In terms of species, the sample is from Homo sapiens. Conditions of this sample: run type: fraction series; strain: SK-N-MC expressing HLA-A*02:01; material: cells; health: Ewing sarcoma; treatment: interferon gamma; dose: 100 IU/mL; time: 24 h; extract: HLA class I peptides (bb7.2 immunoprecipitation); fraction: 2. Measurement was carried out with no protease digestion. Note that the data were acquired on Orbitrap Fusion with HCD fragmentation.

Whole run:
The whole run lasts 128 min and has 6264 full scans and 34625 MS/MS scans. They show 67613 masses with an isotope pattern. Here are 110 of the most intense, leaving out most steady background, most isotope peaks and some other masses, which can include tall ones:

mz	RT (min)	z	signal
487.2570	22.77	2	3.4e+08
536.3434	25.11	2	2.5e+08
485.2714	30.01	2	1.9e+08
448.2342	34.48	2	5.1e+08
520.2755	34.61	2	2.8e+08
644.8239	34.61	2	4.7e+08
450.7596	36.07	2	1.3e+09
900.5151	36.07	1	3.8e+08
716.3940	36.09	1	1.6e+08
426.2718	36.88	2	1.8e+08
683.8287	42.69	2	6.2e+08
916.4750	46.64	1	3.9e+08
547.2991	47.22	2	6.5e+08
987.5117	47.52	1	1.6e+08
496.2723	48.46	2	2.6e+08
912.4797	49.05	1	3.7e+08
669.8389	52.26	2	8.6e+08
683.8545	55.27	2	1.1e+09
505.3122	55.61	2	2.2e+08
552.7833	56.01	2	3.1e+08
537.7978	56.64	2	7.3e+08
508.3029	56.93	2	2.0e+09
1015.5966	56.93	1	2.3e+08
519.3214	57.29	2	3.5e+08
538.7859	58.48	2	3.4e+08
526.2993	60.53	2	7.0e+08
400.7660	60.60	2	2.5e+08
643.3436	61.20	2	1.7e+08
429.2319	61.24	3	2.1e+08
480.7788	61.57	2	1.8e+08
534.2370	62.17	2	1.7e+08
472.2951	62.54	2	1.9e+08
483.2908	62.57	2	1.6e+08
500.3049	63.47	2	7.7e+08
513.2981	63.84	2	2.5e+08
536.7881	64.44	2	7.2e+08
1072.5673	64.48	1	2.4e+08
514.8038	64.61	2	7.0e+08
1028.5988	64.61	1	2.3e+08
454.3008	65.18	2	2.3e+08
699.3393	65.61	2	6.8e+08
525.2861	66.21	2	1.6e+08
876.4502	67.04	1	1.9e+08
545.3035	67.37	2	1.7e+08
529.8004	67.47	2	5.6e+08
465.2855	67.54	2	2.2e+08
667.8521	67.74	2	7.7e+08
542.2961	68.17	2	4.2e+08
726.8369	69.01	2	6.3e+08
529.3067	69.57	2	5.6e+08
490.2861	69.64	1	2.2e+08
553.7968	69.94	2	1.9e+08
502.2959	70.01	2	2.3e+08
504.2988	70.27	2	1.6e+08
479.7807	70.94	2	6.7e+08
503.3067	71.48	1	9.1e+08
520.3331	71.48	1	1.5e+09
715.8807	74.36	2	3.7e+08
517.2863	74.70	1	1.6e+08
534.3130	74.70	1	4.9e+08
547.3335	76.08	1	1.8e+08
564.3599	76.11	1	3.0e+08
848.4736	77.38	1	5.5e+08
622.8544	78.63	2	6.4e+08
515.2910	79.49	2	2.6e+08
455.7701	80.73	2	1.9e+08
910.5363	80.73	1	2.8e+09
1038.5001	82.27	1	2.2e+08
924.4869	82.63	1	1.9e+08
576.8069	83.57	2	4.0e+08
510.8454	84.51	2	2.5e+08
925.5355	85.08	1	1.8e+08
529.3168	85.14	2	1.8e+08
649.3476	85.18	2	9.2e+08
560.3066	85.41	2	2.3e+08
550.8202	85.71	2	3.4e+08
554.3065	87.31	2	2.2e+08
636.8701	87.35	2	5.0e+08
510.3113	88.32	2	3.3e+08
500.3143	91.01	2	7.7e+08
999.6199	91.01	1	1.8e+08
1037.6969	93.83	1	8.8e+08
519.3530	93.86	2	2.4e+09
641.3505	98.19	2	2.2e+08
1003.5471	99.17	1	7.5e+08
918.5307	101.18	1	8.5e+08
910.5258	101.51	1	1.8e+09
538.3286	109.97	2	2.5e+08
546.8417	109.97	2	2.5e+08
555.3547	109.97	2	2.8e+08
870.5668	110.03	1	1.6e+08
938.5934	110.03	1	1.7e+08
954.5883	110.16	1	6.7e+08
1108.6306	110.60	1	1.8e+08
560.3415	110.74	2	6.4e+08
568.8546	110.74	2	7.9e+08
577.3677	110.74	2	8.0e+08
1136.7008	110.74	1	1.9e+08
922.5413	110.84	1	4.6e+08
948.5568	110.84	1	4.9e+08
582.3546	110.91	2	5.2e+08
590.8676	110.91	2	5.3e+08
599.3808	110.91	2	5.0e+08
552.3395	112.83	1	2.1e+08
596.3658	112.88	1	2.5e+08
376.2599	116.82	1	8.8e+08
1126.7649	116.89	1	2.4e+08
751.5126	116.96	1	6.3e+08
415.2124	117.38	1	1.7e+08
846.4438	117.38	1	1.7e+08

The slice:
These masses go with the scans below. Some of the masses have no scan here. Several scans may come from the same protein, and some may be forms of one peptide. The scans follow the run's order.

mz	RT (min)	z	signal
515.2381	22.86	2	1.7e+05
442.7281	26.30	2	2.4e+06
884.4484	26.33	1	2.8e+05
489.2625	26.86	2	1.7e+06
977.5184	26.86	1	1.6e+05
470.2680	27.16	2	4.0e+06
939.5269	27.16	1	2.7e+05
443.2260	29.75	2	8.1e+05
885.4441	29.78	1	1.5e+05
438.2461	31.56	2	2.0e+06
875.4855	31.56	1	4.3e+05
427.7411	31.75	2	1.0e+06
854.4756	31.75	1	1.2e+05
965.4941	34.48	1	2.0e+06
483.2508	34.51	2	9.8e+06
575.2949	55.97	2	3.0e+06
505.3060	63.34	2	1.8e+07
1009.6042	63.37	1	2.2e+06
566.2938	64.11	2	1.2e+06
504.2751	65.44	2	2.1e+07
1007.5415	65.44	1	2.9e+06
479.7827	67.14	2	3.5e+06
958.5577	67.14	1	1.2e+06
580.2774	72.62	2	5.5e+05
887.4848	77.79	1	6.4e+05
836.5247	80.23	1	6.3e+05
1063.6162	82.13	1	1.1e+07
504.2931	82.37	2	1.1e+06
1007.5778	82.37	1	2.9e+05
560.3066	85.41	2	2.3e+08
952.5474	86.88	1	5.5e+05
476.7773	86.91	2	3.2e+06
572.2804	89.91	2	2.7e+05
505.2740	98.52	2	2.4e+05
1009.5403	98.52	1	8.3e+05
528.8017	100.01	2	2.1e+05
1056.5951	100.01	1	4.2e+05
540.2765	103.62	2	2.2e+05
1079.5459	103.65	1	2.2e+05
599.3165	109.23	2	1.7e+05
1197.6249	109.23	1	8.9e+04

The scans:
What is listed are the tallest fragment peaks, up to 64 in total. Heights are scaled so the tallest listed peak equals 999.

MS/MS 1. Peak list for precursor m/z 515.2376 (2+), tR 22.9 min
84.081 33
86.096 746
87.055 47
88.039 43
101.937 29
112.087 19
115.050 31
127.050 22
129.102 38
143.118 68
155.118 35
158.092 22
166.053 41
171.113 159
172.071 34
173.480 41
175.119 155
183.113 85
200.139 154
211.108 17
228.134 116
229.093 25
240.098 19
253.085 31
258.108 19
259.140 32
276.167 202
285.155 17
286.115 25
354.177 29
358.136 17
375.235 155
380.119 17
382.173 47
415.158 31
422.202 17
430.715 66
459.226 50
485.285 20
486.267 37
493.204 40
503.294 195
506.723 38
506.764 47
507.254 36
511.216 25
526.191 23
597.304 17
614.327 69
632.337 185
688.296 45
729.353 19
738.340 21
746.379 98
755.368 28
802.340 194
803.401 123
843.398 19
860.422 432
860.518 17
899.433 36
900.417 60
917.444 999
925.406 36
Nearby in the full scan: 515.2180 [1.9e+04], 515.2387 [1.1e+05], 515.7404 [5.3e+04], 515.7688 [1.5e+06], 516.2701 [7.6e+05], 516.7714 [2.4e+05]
Peptide: NLNGKSYSM[+15.9949] (high, 99%)
What each peak is: immonium K-NH3 (84.08), immonium L/I (86.10), a(1) (87.06), y(1) (166.05), a(2) (200.14), b(2)-NH3 (211.11), b(2) (228.13), y(2) (253.09), internal LNG (285.16), b(4)-NH3 (382.17), parent-NH3++ (506.72), b(6)-NH3 (597.30), b(6) (614.33), y(6) (688.30), y(7)-CH4SO (738.34), y(7) (802.34)

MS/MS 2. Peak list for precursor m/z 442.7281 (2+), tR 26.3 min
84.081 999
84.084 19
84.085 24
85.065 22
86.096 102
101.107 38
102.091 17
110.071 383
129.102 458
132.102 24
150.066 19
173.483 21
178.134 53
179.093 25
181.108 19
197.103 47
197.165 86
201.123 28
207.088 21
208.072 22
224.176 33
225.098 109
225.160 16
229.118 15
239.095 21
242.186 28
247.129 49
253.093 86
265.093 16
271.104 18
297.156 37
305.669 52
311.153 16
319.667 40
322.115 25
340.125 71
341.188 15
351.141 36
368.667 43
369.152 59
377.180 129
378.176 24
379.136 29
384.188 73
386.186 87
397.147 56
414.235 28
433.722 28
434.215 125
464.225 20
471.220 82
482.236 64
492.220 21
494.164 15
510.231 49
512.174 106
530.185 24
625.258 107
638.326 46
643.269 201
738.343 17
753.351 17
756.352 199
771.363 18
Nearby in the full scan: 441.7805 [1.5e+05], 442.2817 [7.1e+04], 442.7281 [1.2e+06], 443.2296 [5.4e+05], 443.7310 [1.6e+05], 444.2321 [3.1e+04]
Peptide: KLGDSHDL (high, 99%)
What each peak is: immonium K-NH3 (84.08), immonium L/I (86.10), a(1) (101.11), immonium H (110.07), y(1) (132.10), b(2)-H2O (224.18), b(2)-NH3 (225.16), y(2)-H2O (229.12), b(2) (242.19), y(2) (247.13), b(6)-NH3++ (311.15), b(6)++ (319.67), internal DSH-H2O (322.12), internal DSH (340.13), b(7)-NH3++ (368.67), b(7)++ (377.18), y(3) (384.19), internal GDSH (397.15), b(4) (414.24), parent-H2O++ (433.72), parent-NH3++ (434.22), y(4) (471.22), y(6)-H2O (625.26), b(6) (638.33), y(6) (643.27), y(7)-H2O (738.34), b(7) (753.35), y(7) (756.35)

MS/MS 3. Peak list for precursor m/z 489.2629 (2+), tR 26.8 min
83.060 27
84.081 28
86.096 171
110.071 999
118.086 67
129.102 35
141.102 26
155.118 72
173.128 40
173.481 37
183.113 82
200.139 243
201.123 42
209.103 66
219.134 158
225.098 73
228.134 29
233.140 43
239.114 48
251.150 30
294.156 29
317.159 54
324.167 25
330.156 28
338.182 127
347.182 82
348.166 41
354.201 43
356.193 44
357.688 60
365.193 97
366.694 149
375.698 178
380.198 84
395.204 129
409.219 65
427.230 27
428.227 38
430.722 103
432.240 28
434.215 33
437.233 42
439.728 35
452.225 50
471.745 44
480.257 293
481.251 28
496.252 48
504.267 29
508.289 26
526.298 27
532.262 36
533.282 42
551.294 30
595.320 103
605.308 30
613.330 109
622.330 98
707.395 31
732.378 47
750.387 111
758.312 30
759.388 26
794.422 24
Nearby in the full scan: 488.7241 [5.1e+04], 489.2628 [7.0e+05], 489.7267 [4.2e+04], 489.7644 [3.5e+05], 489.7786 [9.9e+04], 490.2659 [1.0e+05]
Peptide: NLHSVAHTV (high, 99%)
What each peak is: immonium L/I (86.10), immonium H (110.07), y(1) (118.09), a(2) (200.14), y(2)-H2O (201.12), internal AH (209.10), y(2) (219.13), internal HS (225.10), b(2) (228.13), internal HT (239.11), internal LH (251.15), internal HSV (324.17), y(3)-H2O (338.18), b(3)-H2O (347.18), b(3)-NH3 (348.17), y(3) (356.19), b(3) (365.19), y(7)-H2O++ (366.69), y(7)++ (375.70), b(7)++ (380.20), internal HSVA (395.20), y(4)-H2O (409.22), y(4) (427.23), b(8)++ (430.72), y(8)++ (432.24), b(4)-H2O (434.22), b(4) (452.23), parent-H2O++ (480.26), y(5)-H2O (508.29), y(5) (526.30), b(5)-H2O (533.28), b(5) (551.29), y(6)-H2O (595.32), b(6)-NH3 (605.31), y(6) (613.33), b(6) (622.33), y(7)-H2O (732.38), y(7) (750.39), b(7) (759.39)

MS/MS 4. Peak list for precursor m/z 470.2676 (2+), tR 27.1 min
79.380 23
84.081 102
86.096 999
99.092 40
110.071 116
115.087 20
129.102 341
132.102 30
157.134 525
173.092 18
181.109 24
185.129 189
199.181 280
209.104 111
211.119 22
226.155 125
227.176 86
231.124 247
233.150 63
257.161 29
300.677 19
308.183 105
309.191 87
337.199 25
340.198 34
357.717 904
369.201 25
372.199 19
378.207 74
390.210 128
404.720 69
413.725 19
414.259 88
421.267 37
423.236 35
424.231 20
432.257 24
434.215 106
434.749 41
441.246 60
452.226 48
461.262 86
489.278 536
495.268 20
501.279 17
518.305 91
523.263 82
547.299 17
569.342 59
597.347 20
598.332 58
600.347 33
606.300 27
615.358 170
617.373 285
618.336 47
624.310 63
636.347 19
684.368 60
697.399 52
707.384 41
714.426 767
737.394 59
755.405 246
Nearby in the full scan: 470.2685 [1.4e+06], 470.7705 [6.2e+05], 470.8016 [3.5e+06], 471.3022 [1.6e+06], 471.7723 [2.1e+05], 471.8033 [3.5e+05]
Peptide: ALADKHATL (high, 99%)
What each peak is: immonium K-NH3 (84.08), immonium L/I (86.10), immonium H (110.07), y(1) (132.10), a(2) (157.13), b(2) (185.13), y(2) (233.15), internal KHA (337.20), y(7)-H2O++ (369.20), y(7)++ (378.21), b(8)++ (404.72), y(4)-H2O (423.24), y(8)++ (434.75), y(4) (441.25), internal ADKH (452.23), parent-H2O++ (461.26), y(5) (569.34), b(6)-H2O (618.34), b(6) (636.35), y(6) (684.37), b(7) (707.38), y(7)-H2O (737.39), y(7) (755.41)

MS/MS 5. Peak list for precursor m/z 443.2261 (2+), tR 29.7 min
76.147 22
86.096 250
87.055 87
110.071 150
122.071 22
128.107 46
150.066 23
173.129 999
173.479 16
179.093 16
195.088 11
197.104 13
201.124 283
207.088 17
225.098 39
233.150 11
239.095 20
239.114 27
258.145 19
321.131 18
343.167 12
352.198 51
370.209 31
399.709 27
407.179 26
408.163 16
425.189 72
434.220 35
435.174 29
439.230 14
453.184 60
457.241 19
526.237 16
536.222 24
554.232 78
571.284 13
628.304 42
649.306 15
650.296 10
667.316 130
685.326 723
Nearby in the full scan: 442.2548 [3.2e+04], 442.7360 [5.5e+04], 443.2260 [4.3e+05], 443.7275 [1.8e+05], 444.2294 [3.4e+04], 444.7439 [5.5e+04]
Peptide: SLGGNSHTL (high, 99%)
What each peak is: immonium L/I (86.10), immonium N (87.06), immonium H (110.07), a(2) (173.13), internal SH-CO (197.10), b(2) (201.12), internal SH-H2O (207.09), internal SH (225.10), y(2) (233.15), internal HT (239.11), b(3) (258.15), y(7)++ (343.17), y(3)-H2O (352.20), y(3) (370.21), y(8)++ (399.71), parent-H2O++ (434.22), y(4)-H2O (439.23), y(4) (457.24), y(5) (571.28), y(6) (628.30), y(7)-H2O (667.32), y(7) (685.33)

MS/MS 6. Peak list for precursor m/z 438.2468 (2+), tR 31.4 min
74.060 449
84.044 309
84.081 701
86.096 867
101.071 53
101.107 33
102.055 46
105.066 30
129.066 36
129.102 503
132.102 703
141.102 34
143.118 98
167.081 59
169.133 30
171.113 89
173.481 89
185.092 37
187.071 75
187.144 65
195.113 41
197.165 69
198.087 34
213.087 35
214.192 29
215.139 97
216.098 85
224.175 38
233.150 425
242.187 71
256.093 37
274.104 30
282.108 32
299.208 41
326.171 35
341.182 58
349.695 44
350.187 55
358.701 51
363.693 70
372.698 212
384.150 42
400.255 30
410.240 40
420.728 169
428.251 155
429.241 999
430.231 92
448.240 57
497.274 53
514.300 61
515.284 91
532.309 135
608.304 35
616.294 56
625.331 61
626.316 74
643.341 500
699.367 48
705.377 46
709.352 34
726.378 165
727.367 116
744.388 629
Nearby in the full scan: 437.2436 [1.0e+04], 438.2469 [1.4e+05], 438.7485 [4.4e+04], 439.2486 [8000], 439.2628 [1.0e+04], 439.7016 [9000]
Peptide: KLGESQTL (high, 99%)
What each peak is: immonium T (74.06), immonium E-H2O (84.04), immonium K-NH3 (84.08), immonium L/I (86.10), immonium Q (101.07), a(1) (101.11), immonium E (102.06), y(1) (132.10), internal LG-CO (143.12), internal LG (171.11), internal GE (187.07), internal SQ-H2O (198.09), a(2) (214.19), y(2)-H2O (215.14), internal SQ (216.10), b(2)-H2O (224.18), y(2) (233.15), b(2) (242.19), internal GES-H2O (256.09), internal GES (274.10), b(3) (299.21), b(7)-H2O++ (363.69), b(7)++ (372.70), a(4) (400.26), b(4)-H2O (410.24), b(4) (428.25), parent-H2O++ (429.24), y(4)-H2O (430.23), y(4) (448.24), b(5)-H2O (497.27), b(5) (515.28), y(6)-H2O (616.29), b(6)-H2O (625.33), b(6)-NH3 (626.32), b(6) (643.34), b(7)-H2O (726.38), b(7)-NH3 (727.37), b(7) (744.39)

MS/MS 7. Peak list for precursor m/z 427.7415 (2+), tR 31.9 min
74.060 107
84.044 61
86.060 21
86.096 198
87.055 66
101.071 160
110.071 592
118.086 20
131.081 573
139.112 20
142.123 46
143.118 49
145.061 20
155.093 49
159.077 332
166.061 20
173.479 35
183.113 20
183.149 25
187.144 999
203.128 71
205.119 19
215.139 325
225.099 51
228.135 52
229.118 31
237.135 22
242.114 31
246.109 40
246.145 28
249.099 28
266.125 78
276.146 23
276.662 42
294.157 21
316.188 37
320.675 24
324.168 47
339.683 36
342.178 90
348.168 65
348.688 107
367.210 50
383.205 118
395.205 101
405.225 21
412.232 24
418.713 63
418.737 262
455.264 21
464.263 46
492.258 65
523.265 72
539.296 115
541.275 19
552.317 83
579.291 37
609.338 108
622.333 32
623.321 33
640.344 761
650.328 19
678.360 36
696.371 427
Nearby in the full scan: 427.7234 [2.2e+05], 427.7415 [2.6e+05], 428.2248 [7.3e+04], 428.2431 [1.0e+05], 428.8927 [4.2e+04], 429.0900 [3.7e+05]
Peptide: TLTGVHQV (high, 99%)
What each peak is: a(1) (74.06), immonium Q-NH3 (84.04), immonium L/I (86.10), immonium Q (101.07), immonium H (110.07), y(1) (118.09), a(2) (187.14), b(2) (215.14), y(2)-H2O (228.14), y(2)-NH3 (229.12), internal VH (237.14), y(2) (246.15), internal HQ (266.13), internal GVH (294.16), b(3) (316.19), y(6)++ (320.68), y(3) (383.21), internal TGVH (395.21), parent-H2O++ (418.74), y(4)-H2O (464.26), y(5) (539.30), b(6) (609.34), y(6)-H2O (622.33), y(6)-NH3 (623.32), y(6) (640.34)
Likely co-fragmented peptide: SASGPLHSV, charge 2, m/z 427.72; its peaks: b(2) (159.08), y(2) (205.12), b(3) (246.11), y(3) (342.18), y(4) (455.26), y(5) (552.32), b(7) (650.33), y(7) (696.37)

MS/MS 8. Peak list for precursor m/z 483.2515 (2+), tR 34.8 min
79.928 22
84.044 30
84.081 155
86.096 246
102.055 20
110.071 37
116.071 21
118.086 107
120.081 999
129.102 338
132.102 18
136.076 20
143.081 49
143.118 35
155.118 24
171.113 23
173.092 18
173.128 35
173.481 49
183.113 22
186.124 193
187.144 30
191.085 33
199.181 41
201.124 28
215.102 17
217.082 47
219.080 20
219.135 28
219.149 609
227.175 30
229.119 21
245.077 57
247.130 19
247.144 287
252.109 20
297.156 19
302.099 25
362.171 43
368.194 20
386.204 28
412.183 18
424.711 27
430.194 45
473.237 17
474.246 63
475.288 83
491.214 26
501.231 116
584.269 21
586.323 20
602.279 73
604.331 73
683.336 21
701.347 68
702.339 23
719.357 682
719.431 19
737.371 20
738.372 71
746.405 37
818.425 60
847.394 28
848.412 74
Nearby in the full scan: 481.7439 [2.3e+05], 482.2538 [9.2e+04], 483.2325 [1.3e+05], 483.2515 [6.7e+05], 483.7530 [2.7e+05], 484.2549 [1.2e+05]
Peptide: FVDEGKATV (high, 99%)
What each peak is: immonium E-H2O (84.04), immonium K-NH3 (84.08), immonium E (102.06), y(1) (118.09), immonium F (120.08), internal AT (173.09), internal GK (186.12), y(2)-H2O (201.12), internal VD (215.10), internal DE-CO (217.08), y(2) (219.14), a(2) (219.15), internal DE (245.08), b(2) (247.14), internal DEG (302.10), b(3) (362.17), internal EGKA (386.20), b(8)++ (424.71), internal DEGK (430.19), parent-H2O++ (474.25), y(5) (475.29), b(4) (491.21), y(6)-H2O (586.32), y(6) (604.33), y(7)-H2O (701.35), y(7) (719.36), y(8) (818.43), b(8) (848.41)

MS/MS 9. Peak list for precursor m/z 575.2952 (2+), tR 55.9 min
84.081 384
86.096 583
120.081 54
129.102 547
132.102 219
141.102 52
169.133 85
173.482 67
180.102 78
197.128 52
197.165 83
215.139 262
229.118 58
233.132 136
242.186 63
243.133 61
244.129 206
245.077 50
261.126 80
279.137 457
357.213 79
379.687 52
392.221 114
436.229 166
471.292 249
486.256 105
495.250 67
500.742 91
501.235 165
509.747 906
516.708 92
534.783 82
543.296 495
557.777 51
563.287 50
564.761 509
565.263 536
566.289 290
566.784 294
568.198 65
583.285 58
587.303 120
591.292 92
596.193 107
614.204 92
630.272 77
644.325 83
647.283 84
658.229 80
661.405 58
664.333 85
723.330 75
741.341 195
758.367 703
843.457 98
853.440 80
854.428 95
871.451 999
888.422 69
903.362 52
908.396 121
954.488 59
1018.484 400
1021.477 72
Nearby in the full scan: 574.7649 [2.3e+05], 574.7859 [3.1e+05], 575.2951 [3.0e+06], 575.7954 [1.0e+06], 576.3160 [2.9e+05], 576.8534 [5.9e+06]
Peptide: KLDETGNLM[+15.9949]I (high, 99%)
What each peak is: immonium K-NH3 (84.08), immonium L/I (86.10), y(1) (132.10), y(2)-CH4SO (215.14), internal LD (229.12), b(2) (242.19), internal DE (245.08), y(2)-H2O (261.13), y(2) (279.14), b(3) (357.21), b(7)++ (379.69), y(3) (392.22), b(8)++ (436.23), b(4) (486.26), b(9)-H2O++ (500.74), b(9)-NH3++ (501.24), b(9)++ (509.75), parent-CH4SO++ (543.30), y(5) (563.29), parent-H2O++ (566.29), parent-NH3++ (566.78), b(5) (587.30), b(6) (644.33), y(6) (664.33), b(7)-NH3 (741.34), b(7) (758.37), a(8) (843.46), b(8)-H2O (853.44), b(8)-NH3 (854.43), b(8) (871.45), y(8) (908.40), b(9)-CH4SO (954.49), b(9) (1018.48), y(9) (1021.48)

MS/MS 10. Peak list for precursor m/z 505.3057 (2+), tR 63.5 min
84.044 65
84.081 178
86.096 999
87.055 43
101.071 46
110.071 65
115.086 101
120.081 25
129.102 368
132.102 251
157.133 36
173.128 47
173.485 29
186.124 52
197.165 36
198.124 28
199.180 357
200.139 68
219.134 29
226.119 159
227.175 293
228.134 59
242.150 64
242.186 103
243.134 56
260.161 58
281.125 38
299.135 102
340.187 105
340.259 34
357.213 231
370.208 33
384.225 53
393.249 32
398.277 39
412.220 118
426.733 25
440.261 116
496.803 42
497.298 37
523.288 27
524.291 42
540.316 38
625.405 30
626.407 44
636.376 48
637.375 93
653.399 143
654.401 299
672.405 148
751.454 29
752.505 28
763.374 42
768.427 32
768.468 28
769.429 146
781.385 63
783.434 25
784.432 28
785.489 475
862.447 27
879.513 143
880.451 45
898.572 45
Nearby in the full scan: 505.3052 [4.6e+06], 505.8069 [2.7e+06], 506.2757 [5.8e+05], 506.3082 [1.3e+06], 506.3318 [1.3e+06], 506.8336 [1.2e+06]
Peptide: KLPSNLPQL (high, 99%)
What each peak is: immonium Q-NH3 (84.04), immonium K-NH3 (84.08), immonium L/I (86.10), immonium N (87.06), immonium Q (101.07), y(1) (132.10), y(2)-H2O (242.15), b(2) (242.19), y(2)-NH3 (243.13), y(2) (260.16), internal PSN-H2O (281.13), internal PSN (299.14), y(3)-NH3 (340.19), y(3) (357.21), internal LPSN (412.22), b(5)-NH3 (523.29), b(5) (540.32), a(6) (625.41), b(6)-NH3 (636.38), b(6) (653.40), y(7) (768.43)

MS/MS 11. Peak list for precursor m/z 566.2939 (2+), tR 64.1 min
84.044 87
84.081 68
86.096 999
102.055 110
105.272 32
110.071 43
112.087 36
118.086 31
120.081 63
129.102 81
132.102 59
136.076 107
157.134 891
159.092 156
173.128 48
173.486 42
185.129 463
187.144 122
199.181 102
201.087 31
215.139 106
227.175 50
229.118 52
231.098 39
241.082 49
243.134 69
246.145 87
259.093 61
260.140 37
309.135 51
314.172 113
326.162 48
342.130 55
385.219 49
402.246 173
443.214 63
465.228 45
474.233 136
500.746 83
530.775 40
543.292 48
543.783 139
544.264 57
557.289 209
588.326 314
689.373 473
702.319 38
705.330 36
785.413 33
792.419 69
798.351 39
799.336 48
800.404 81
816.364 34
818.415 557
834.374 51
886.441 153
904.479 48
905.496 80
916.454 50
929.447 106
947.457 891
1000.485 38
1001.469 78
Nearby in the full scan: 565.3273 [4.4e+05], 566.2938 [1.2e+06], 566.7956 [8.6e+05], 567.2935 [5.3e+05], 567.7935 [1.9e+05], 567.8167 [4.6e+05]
Peptide: ALEETWRNL (high, 99%)
What each peak is: immonium E-H2O (84.04), immonium L/I (86.10), immonium E (102.06), immonium R-NH3 (112.09), y(1) (132.10), a(2) (157.13), immonium W (159.09), b(2) (185.13), internal LE-CO (215.14), y(2)-NH3 (229.12), internal ET (231.10), internal EE-H2O (241.08), internal LE (243.13), y(2) (246.15), internal EE (259.09), b(3) (314.17), y(3)-NH3 (385.22), y(3) (402.25), b(4) (443.21), y(7)-H2O++ (465.23), y(7)++ (474.23), b(8)++ (500.75), y(8)++ (530.78), b(5) (544.26), parent-H2O++ (557.29), y(4) (588.33), y(5) (689.37), y(6)-H2O (800.40), y(6) (818.42), b(7) (886.44), y(7)-H2O (929.45), y(7) (947.46), b(8) (1000.49)

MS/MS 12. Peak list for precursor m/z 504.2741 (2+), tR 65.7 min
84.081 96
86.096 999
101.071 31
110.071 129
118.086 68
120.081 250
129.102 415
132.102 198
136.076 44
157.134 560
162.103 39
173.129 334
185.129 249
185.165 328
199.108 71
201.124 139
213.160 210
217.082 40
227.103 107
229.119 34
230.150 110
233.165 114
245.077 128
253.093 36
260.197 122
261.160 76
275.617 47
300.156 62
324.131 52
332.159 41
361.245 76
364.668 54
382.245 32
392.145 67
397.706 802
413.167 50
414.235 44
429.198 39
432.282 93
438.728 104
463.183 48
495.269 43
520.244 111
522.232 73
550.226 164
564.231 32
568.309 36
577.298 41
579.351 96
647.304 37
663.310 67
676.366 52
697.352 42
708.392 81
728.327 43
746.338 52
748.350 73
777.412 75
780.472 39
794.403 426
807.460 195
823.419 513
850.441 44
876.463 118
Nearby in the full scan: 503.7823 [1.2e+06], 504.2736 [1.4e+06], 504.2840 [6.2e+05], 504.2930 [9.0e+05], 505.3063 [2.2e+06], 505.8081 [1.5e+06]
Peptide: ALDEFATKL (high, 99%)
What each peak is: immonium K-NH3 (84.08), immonium L/I (86.10), immonium F (120.08), y(1) (132.10), a(2) (157.13), b(2) (185.13), internal LD-CO (201.12), internal DE-CO (217.08), internal LD (229.12), internal TK (230.15), internal DE (245.08), y(2) (260.20), b(3) (300.16), y(3) (361.25), internal DEF (392.15), b(4) (429.20), y(4) (432.28), b(8)++ (438.73), internal DEFA (463.18), parent-H2O++ (495.27), y(5) (579.35), b(6) (647.30), y(6) (708.39), b(7) (748.35), y(7) (823.42)

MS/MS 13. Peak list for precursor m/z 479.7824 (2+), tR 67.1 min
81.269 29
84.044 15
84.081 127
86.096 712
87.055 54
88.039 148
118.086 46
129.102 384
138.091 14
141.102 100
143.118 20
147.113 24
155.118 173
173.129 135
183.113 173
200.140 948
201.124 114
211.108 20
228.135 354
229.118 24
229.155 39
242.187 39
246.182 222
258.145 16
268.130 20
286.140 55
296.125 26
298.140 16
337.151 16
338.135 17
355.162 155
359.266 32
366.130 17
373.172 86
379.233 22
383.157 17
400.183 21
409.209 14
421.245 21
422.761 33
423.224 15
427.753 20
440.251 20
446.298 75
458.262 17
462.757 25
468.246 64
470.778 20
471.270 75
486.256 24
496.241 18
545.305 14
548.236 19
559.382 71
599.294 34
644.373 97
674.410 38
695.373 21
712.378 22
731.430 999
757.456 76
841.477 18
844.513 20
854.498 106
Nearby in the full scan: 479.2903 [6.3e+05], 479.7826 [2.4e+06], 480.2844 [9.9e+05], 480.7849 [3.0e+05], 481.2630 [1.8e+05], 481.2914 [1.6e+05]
Peptide: NIGDISIKV (high, 99%)
What each peak is: immonium K-NH3 (84.08), immonium L/I (86.10), a(1) (87.06), immonium D (88.04), y(1) (118.09), internal IS-CO (173.13), internal IS-H2O (183.11), a(2) (200.14), internal IS (201.12), b(2)-NH3 (211.11), b(2) (228.14), internal DI (229.12), y(2)-NH3 (229.16), internal IK (242.19), y(2) (246.18), b(3)-NH3 (268.13), internal IGD (286.14), y(3) (359.27), internal GDIS (373.17), b(4)-NH3 (383.16), b(4) (400.18), b(8)++ (421.25), y(8)++ (422.76), y(4) (446.30), parent-H2O++ (470.78), parent-NH3++ (471.27), b(5)-NH3 (496.24), y(5) (559.38), y(6) (674.41), b(7)-H2O (695.37), y(7) (731.43), b(8) (841.48), y(8) (844.51)

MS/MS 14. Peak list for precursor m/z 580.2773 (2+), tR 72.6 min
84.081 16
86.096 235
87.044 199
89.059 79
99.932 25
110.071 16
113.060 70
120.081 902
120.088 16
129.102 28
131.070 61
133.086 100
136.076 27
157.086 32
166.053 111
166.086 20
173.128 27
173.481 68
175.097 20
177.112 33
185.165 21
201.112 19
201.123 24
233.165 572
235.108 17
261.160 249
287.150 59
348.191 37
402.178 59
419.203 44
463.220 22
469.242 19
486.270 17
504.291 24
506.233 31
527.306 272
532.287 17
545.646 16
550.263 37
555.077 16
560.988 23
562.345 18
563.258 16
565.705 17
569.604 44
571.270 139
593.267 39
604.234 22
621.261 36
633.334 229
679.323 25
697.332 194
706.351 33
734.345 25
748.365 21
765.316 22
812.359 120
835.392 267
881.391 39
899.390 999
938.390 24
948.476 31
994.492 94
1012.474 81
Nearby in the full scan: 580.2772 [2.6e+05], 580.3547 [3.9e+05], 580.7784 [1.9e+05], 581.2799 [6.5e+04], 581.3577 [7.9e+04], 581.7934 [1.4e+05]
Peptide: FLSDFRDLM[+15.9949] (high, 99%)
What each peak is: immonium L/I (86.10), immonium F (120.08), y(1) (166.05), internal LS-CO (173.13), internal LS (201.12), a(2) (233.17), b(2) (261.16), b(3) (348.19), internal DFR (419.20), b(4) (463.22), internal SDFR (506.23), internal FRDL (532.29), y(4) (550.26), parent-H2O++ (571.27), y(5)-CH4SO (633.33), y(5)-H2O (679.32), y(5) (697.33), y(6)-CH4SO (748.37), y(6) (812.36), y(7)-CH4SO (835.39), y(7) (899.39), y(8)-CH4SO (948.48), b(8) (994.49), y(8) (1012.47)

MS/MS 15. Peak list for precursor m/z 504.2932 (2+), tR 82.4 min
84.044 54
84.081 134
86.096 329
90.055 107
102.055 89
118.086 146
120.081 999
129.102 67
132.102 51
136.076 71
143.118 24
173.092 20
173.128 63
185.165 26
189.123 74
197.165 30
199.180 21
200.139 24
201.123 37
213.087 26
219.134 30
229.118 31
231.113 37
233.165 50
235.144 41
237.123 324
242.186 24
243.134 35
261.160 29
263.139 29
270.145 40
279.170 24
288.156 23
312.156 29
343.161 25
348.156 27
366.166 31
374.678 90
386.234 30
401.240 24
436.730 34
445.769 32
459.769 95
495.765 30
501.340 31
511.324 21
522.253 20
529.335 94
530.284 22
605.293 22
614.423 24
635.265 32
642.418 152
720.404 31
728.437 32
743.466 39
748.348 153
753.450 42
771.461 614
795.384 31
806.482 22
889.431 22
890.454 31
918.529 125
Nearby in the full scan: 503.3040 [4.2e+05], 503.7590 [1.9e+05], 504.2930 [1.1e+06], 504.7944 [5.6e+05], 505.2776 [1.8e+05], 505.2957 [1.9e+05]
Peptide: KLSSLLEFA (high, 99%)
What each peak is: immonium E-H2O (84.04), immonium K-NH3 (84.08), immonium L/I (86.10), y(1) (90.06), immonium E (102.06), immonium F (120.08), internal LS-CO (173.13), internal LS (201.12), y(2) (237.12), b(2) (242.19), internal LE (243.13), internal LSS-H2O (270.15), internal LSS (288.16), y(3)-H2O (348.16), y(3) (366.17), b(7)++ (386.23), internal LSSL (401.24), b(8)++ (459.77), a(5) (501.34), b(5)-H2O (511.32), b(5) (529.34), a(6) (614.42), b(6) (642.42), a(7) (743.47), b(7)-H2O (753.45), b(7) (771.46), b(8) (918.53)

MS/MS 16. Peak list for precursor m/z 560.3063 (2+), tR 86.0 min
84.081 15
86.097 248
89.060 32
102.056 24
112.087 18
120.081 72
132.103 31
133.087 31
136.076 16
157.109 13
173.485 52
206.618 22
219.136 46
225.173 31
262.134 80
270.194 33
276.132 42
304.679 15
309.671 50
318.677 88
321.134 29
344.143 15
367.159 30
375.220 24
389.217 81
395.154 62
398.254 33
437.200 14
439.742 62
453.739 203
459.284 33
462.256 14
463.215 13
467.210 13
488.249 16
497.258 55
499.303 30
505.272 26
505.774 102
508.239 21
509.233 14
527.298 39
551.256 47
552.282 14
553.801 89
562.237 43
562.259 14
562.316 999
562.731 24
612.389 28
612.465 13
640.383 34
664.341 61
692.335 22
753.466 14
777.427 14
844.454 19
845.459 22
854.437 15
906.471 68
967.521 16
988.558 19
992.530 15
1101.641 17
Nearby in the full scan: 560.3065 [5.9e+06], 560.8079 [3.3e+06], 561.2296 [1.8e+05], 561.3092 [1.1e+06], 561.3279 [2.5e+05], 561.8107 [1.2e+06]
Peptide: no peptide assigned

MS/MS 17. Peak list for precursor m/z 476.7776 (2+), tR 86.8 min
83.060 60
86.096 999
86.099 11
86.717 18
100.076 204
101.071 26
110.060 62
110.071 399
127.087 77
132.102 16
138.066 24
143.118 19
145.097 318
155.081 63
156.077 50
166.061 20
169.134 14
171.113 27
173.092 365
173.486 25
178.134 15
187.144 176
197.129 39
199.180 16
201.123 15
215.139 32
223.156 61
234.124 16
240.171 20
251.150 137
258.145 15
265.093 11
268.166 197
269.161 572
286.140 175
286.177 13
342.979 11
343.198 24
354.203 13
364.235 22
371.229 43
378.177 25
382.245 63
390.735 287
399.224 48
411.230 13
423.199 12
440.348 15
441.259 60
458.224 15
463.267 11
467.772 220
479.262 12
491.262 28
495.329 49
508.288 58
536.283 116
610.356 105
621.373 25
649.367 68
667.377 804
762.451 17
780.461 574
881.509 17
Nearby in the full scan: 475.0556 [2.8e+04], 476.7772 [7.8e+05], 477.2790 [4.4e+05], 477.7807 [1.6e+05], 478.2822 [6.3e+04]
Peptide: ATIGDLIHL (high, 99%)
What each peak is: immonium L/I (86.10), immonium H (110.07), y(1) (132.10), internal IG-CO (143.12), a(2) (145.10), b(2)-H2O (155.08), internal IG (171.11), b(2) (173.09), internal TI-CO (187.14), internal TI-H2O (197.13), internal TI (215.14), y(2)-H2O (251.15), b(3)-H2O (268.17), y(2) (269.16), internal IGD (286.14), b(3) (286.18), b(4) (343.20), y(3)-H2O (364.24), y(3) (382.25), y(7)++ (390.74), internal IGDL (399.22), b(8)++ (411.23), y(8)++ (441.26), b(5) (458.22), parent-H2O++ (467.77), internal DLIH (479.26), y(4) (495.33), y(5) (610.36), y(6)-H2O (649.37), y(6) (667.38), y(7)-H2O (762.45), y(7) (780.46), y(8) (881.51)

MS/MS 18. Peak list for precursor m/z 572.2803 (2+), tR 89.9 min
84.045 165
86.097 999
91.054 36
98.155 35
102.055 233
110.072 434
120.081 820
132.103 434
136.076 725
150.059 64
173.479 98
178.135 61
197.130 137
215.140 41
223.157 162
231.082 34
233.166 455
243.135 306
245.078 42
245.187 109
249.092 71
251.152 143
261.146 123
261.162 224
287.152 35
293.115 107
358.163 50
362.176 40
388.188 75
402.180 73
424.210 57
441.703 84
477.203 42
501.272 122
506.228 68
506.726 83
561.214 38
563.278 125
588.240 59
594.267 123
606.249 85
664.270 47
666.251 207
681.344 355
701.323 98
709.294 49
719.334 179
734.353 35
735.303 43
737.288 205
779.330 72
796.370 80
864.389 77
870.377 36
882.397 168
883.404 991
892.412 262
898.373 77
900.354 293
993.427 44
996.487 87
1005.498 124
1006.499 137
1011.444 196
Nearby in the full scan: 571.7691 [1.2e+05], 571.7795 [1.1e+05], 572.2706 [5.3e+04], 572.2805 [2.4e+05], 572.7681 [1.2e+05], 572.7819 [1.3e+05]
Against scan 14, this peptide measures about 15.99 Da lighter. The peaks in common include that scan's b(2). Moved by the same mass: that scan's y(1) to 150.06, y(5) to 681.34, y(6) to 796.37, y(7) to 883.40, y(8) to 996.49.
Peptide: FLSDFRDLM (high, 99%)
What each peak is: immonium L/I (86.10), immonium F (120.08), y(1) (150.06), a(2) (233.17), b(2) (261.16), parent-H2O++ (563.28), y(5) (681.34), y(6) (796.37), b(7)-NH3 (864.39), y(7) (883.40), y(8) (996.49)
Likely co-fragmented peptide: M[+15.9949]TIDELYEL, charge 2, m/z 571.77; its peaks: y(1) (132.10), b(2) (249.09), y(2) (261.15), b(3) (362.18), y(3) (424.21), b(4) (477.20), b(5) (606.25), b(6) (719.33), b(7) (882.40), b(8) (1011.44)

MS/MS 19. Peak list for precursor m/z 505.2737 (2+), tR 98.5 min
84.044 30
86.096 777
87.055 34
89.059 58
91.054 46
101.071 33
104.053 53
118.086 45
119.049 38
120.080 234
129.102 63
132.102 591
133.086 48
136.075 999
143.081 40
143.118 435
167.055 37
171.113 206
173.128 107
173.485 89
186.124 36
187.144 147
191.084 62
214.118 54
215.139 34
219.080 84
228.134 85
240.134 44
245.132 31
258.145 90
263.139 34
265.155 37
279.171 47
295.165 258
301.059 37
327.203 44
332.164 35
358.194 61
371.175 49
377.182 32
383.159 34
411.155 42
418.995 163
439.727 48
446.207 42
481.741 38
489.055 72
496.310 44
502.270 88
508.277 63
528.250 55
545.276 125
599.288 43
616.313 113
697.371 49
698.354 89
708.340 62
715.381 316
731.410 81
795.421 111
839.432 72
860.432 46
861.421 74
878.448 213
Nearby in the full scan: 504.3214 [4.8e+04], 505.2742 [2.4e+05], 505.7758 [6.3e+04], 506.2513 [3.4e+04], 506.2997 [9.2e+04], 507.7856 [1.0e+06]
Peptide: AVSMLNVYL (high, 99%)
What each peak is: immonium L/I (86.10), immonium N (87.06), immonium M (104.05), y(1) (132.10), immonium Y (136.08), a(2) (143.12), b(2) (171.11), internal NV-CO (186.12), internal SM-CO (191.08), internal NV (214.12), internal SM (219.08), internal LN (228.13), b(3)-H2O (240.13), internal ML (245.13), b(3) (258.15), internal VY (263.14), y(2) (295.17), internal LNV (327.20), internal SML (332.16), b(4)-H2O (371.18), internal NVY (377.18), internal SMLN (446.21), b(5) (502.27), y(4) (508.28), b(6)-NH3 (599.29), b(6) (616.31), b(7)-H2O (697.37), b(7)-NH3 (698.35), b(7) (715.38), y(7) (839.43), b(8)-H2O (860.43), b(8)-NH3 (861.42), b(8) (878.45)

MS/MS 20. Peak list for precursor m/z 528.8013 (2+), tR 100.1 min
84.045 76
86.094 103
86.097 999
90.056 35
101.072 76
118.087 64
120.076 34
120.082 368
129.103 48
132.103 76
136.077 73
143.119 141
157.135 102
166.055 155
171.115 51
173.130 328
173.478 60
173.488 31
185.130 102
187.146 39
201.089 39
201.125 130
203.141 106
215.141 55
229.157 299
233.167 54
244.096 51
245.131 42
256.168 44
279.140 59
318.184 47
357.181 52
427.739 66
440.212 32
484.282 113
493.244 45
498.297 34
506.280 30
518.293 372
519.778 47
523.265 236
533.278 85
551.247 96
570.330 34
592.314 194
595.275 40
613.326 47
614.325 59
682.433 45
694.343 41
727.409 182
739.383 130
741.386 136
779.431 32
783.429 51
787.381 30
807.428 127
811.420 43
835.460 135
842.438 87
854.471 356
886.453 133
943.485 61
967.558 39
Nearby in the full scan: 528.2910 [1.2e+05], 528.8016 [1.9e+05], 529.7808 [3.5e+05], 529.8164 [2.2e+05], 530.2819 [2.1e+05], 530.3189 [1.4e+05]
Peptide: ALAELDQLLA (high, 99%)
What each peak is: immonium E-H2O (84.05), immonium L/I (86.10), y(1) (90.06), immonium Q (101.07), a(2) (157.14), b(2) (185.13), y(2) (203.14), b(3) (256.17), internal LDQ (357.18), b(5) (498.30), b(6) (613.33), b(7) (741.39), y(7)-H2O (783.43), b(8) (854.47), b(9) (967.56)

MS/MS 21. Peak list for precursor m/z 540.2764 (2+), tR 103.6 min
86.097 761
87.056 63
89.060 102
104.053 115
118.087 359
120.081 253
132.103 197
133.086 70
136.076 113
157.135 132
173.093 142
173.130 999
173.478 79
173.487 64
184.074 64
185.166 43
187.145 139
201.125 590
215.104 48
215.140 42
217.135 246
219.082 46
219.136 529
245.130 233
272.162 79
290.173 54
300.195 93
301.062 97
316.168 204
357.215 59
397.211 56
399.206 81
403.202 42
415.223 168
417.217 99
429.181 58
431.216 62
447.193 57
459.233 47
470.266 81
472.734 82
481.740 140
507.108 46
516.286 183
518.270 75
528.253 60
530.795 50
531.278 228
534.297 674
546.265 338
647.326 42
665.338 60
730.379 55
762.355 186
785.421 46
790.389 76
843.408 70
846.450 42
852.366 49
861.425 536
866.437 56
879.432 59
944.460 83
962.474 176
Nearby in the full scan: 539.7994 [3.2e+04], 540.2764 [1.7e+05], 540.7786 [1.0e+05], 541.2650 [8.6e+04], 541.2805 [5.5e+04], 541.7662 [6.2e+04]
Peptide: SLVDMPFATV (high, 99%)
What each peak is: immonium L/I (86.10), immonium M (104.05), y(1) (118.09), immonium F (120.08), internal AT (173.09), a(2) (173.13), b(2) (201.13), internal VD (215.10), internal PF-CO (217.14), y(2) (219.14), internal PF (245.13), y(3)-H2O (272.16), y(3) (290.17), b(3) (300.20), internal PFA (316.17), b(4)-H2O (397.21), b(4) (415.22), internal PFAT (417.22), internal LVDM (459.23), y(5)-H2O (516.29), a(5) (518.27), b(5)-H2O (528.25), parent-H2O++ (531.28), y(5) (534.30), b(5) (546.27), y(6)-H2O (647.33), y(6) (665.34), y(7)-H2O (762.36), b(7) (790.39), b(8)-H2O (843.41), b(8) (861.43), y(8) (879.43), b(9)-H2O (944.46), b(9) (962.47)

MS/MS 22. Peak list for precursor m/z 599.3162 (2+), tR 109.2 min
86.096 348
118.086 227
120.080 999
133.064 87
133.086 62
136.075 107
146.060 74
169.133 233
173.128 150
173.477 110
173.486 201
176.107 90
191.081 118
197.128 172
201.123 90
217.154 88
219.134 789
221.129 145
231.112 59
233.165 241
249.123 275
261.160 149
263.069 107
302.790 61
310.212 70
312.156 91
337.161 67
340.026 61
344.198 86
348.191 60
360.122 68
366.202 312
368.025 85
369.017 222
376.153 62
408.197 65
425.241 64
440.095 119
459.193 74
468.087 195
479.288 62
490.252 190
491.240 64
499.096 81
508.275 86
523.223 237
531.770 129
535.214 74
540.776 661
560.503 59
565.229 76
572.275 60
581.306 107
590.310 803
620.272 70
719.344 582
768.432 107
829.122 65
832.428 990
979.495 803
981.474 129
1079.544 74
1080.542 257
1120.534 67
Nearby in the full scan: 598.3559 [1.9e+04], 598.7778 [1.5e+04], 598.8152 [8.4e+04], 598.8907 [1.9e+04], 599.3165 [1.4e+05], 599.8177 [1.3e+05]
Peptide: FLM[+15.9949]DPVIFTV (high, 99%)
What each peak is: immonium L/I (86.10), y(1) (118.09), immonium F (120.08), internal PV-CO (169.13), internal PV (197.13), y(2)-H2O (201.12), y(2) (219.13), internal FT-CO (221.13), internal FT-H2O (231.11), a(2) (233.17), internal FT (249.12), b(2) (261.16), internal M[+15.9949]D (263.07), internal PVI (310.21), internal DPV (312.16), b(3)-CH4SO (344.20), y(3)-H2O (348.19), internal M[+15.9949]DP (360.12), y(3) (366.20), internal LM[+15.9949]D (376.15), b(3) (408.20), internal DPVI (425.24), internal M[+15.9949]DPV (459.19), y(4) (479.29), b(4) (523.22), parent-H2O++ (590.31), b(5) (620.27), b(6) (719.34), b(7)-CH4SO (768.43), b(7) (832.43), b(8) (979.50), b(9) (1080.54)

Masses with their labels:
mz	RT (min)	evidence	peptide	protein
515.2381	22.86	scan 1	NLNGKSYSM[+15.9949]	CACYBP
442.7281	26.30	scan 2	KLGDSHDL	SPTAN1
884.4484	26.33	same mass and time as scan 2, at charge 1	KLGDSHDL	SPTAN1
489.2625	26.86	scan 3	NLHSVAHTV	LRR1
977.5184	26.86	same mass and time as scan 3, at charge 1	NLHSVAHTV	LRR1
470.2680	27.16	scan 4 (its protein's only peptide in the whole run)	ALADKHATL	MTA1 (rests on one peptide)
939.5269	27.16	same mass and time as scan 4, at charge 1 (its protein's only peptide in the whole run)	ALADKHATL	MTA1 (rests on one peptide)
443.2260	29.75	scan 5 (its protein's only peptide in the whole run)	SLGGNSHTL	KIF4A (or a close relative) (rests on one peptide)
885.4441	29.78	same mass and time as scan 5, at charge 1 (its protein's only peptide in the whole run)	SLGGNSHTL	KIF4A (or a close relative) (rests on one peptide)
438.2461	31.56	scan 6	KLGESQTL	SPTAN1
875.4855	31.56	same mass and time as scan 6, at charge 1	KLGESQTL	SPTAN1
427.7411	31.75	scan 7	TLTGVHQV	CACYBP
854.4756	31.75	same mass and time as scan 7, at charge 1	TLTGVHQV	CACYBP
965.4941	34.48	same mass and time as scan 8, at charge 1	FVDEGKATV	LRR1
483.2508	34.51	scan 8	FVDEGKATV	LRR1
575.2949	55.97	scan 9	KLDETGNLM[+15.9949]I	SPTAN1
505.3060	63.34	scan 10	KLPSNLPQL	SDAD1
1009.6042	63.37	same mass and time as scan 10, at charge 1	KLPSNLPQL	SDAD1
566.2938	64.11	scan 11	ALEETWRNL	SPTAN1
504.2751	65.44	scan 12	ALDEFATKL	SPTAN1
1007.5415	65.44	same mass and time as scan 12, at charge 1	ALDEFATKL	SPTAN1
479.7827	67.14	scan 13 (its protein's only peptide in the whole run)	NIGDISIKV	AP3S1 (rests on one peptide)
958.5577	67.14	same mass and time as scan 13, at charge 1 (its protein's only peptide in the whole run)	NIGDISIKV	AP3S1 (rests on one peptide)
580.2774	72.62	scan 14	FLSDFRDLM[+15.9949]	SPTAN1
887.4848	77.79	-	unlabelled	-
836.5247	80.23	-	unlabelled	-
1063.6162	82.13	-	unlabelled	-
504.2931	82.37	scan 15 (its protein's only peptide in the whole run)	KLSSLLEFA	FANCA (rests on one peptide)
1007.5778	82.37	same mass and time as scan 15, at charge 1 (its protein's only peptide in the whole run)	KLSSLLEFA	FANCA (rests on one peptide)
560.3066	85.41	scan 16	unlabelled	-
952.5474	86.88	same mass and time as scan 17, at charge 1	ATIGDLIHL	LRR1
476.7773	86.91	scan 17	ATIGDLIHL	LRR1
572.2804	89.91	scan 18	FLSDFRDLM	SPTAN1
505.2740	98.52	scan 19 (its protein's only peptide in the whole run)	AVSMLNVYL	COX6A1 (rests on one peptide)
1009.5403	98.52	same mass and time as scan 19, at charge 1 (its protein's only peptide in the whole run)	AVSMLNVYL	COX6A1 (rests on one peptide)
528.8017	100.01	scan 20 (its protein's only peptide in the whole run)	ALAELDQLLA	RBFA (rests on one peptide)
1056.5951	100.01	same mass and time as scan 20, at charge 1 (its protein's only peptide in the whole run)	ALAELDQLLA	RBFA (rests on one peptide)
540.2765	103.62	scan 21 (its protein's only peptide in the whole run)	SLVDMPFATV	AKAP7 (rests on one peptide)
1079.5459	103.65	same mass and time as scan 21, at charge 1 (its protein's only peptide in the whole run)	SLVDMPFATV	AKAP7 (rests on one peptide)
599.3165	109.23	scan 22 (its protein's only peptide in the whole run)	FLM[+15.9949]DPVIFTV	ADGRL1 (rests on one peptide)
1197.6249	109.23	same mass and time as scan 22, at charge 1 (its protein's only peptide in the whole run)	FLM[+15.9949]DPVIFTV	ADGRL1 (rests on one peptide)

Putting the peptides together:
- Scans 1 and 7: 2 peptides of Calcyclin-binding protein (CACYBP, Q9HB71). These scans cover residues 92-99 and 119-127 of its 228 residues.
- Scans 2, 6, 9, 11, 12, 14 and 18: 6 peptides of Spectrin alpha chain, non-erythrocytic 1 (SPTAN1, Q13813). These scans cover residues 101-110, 525-533, 1334-1341, 1344-1352, 1546-1553 and 2174-2182 of its 2472 residues.
- Scans 3, 8 and 17: 3 peptides of Leucine-rich repeat protein 1 (LRR1, Q96L50). These scans cover residues 73-81, 194-202 and 375-383 of its 414 residues.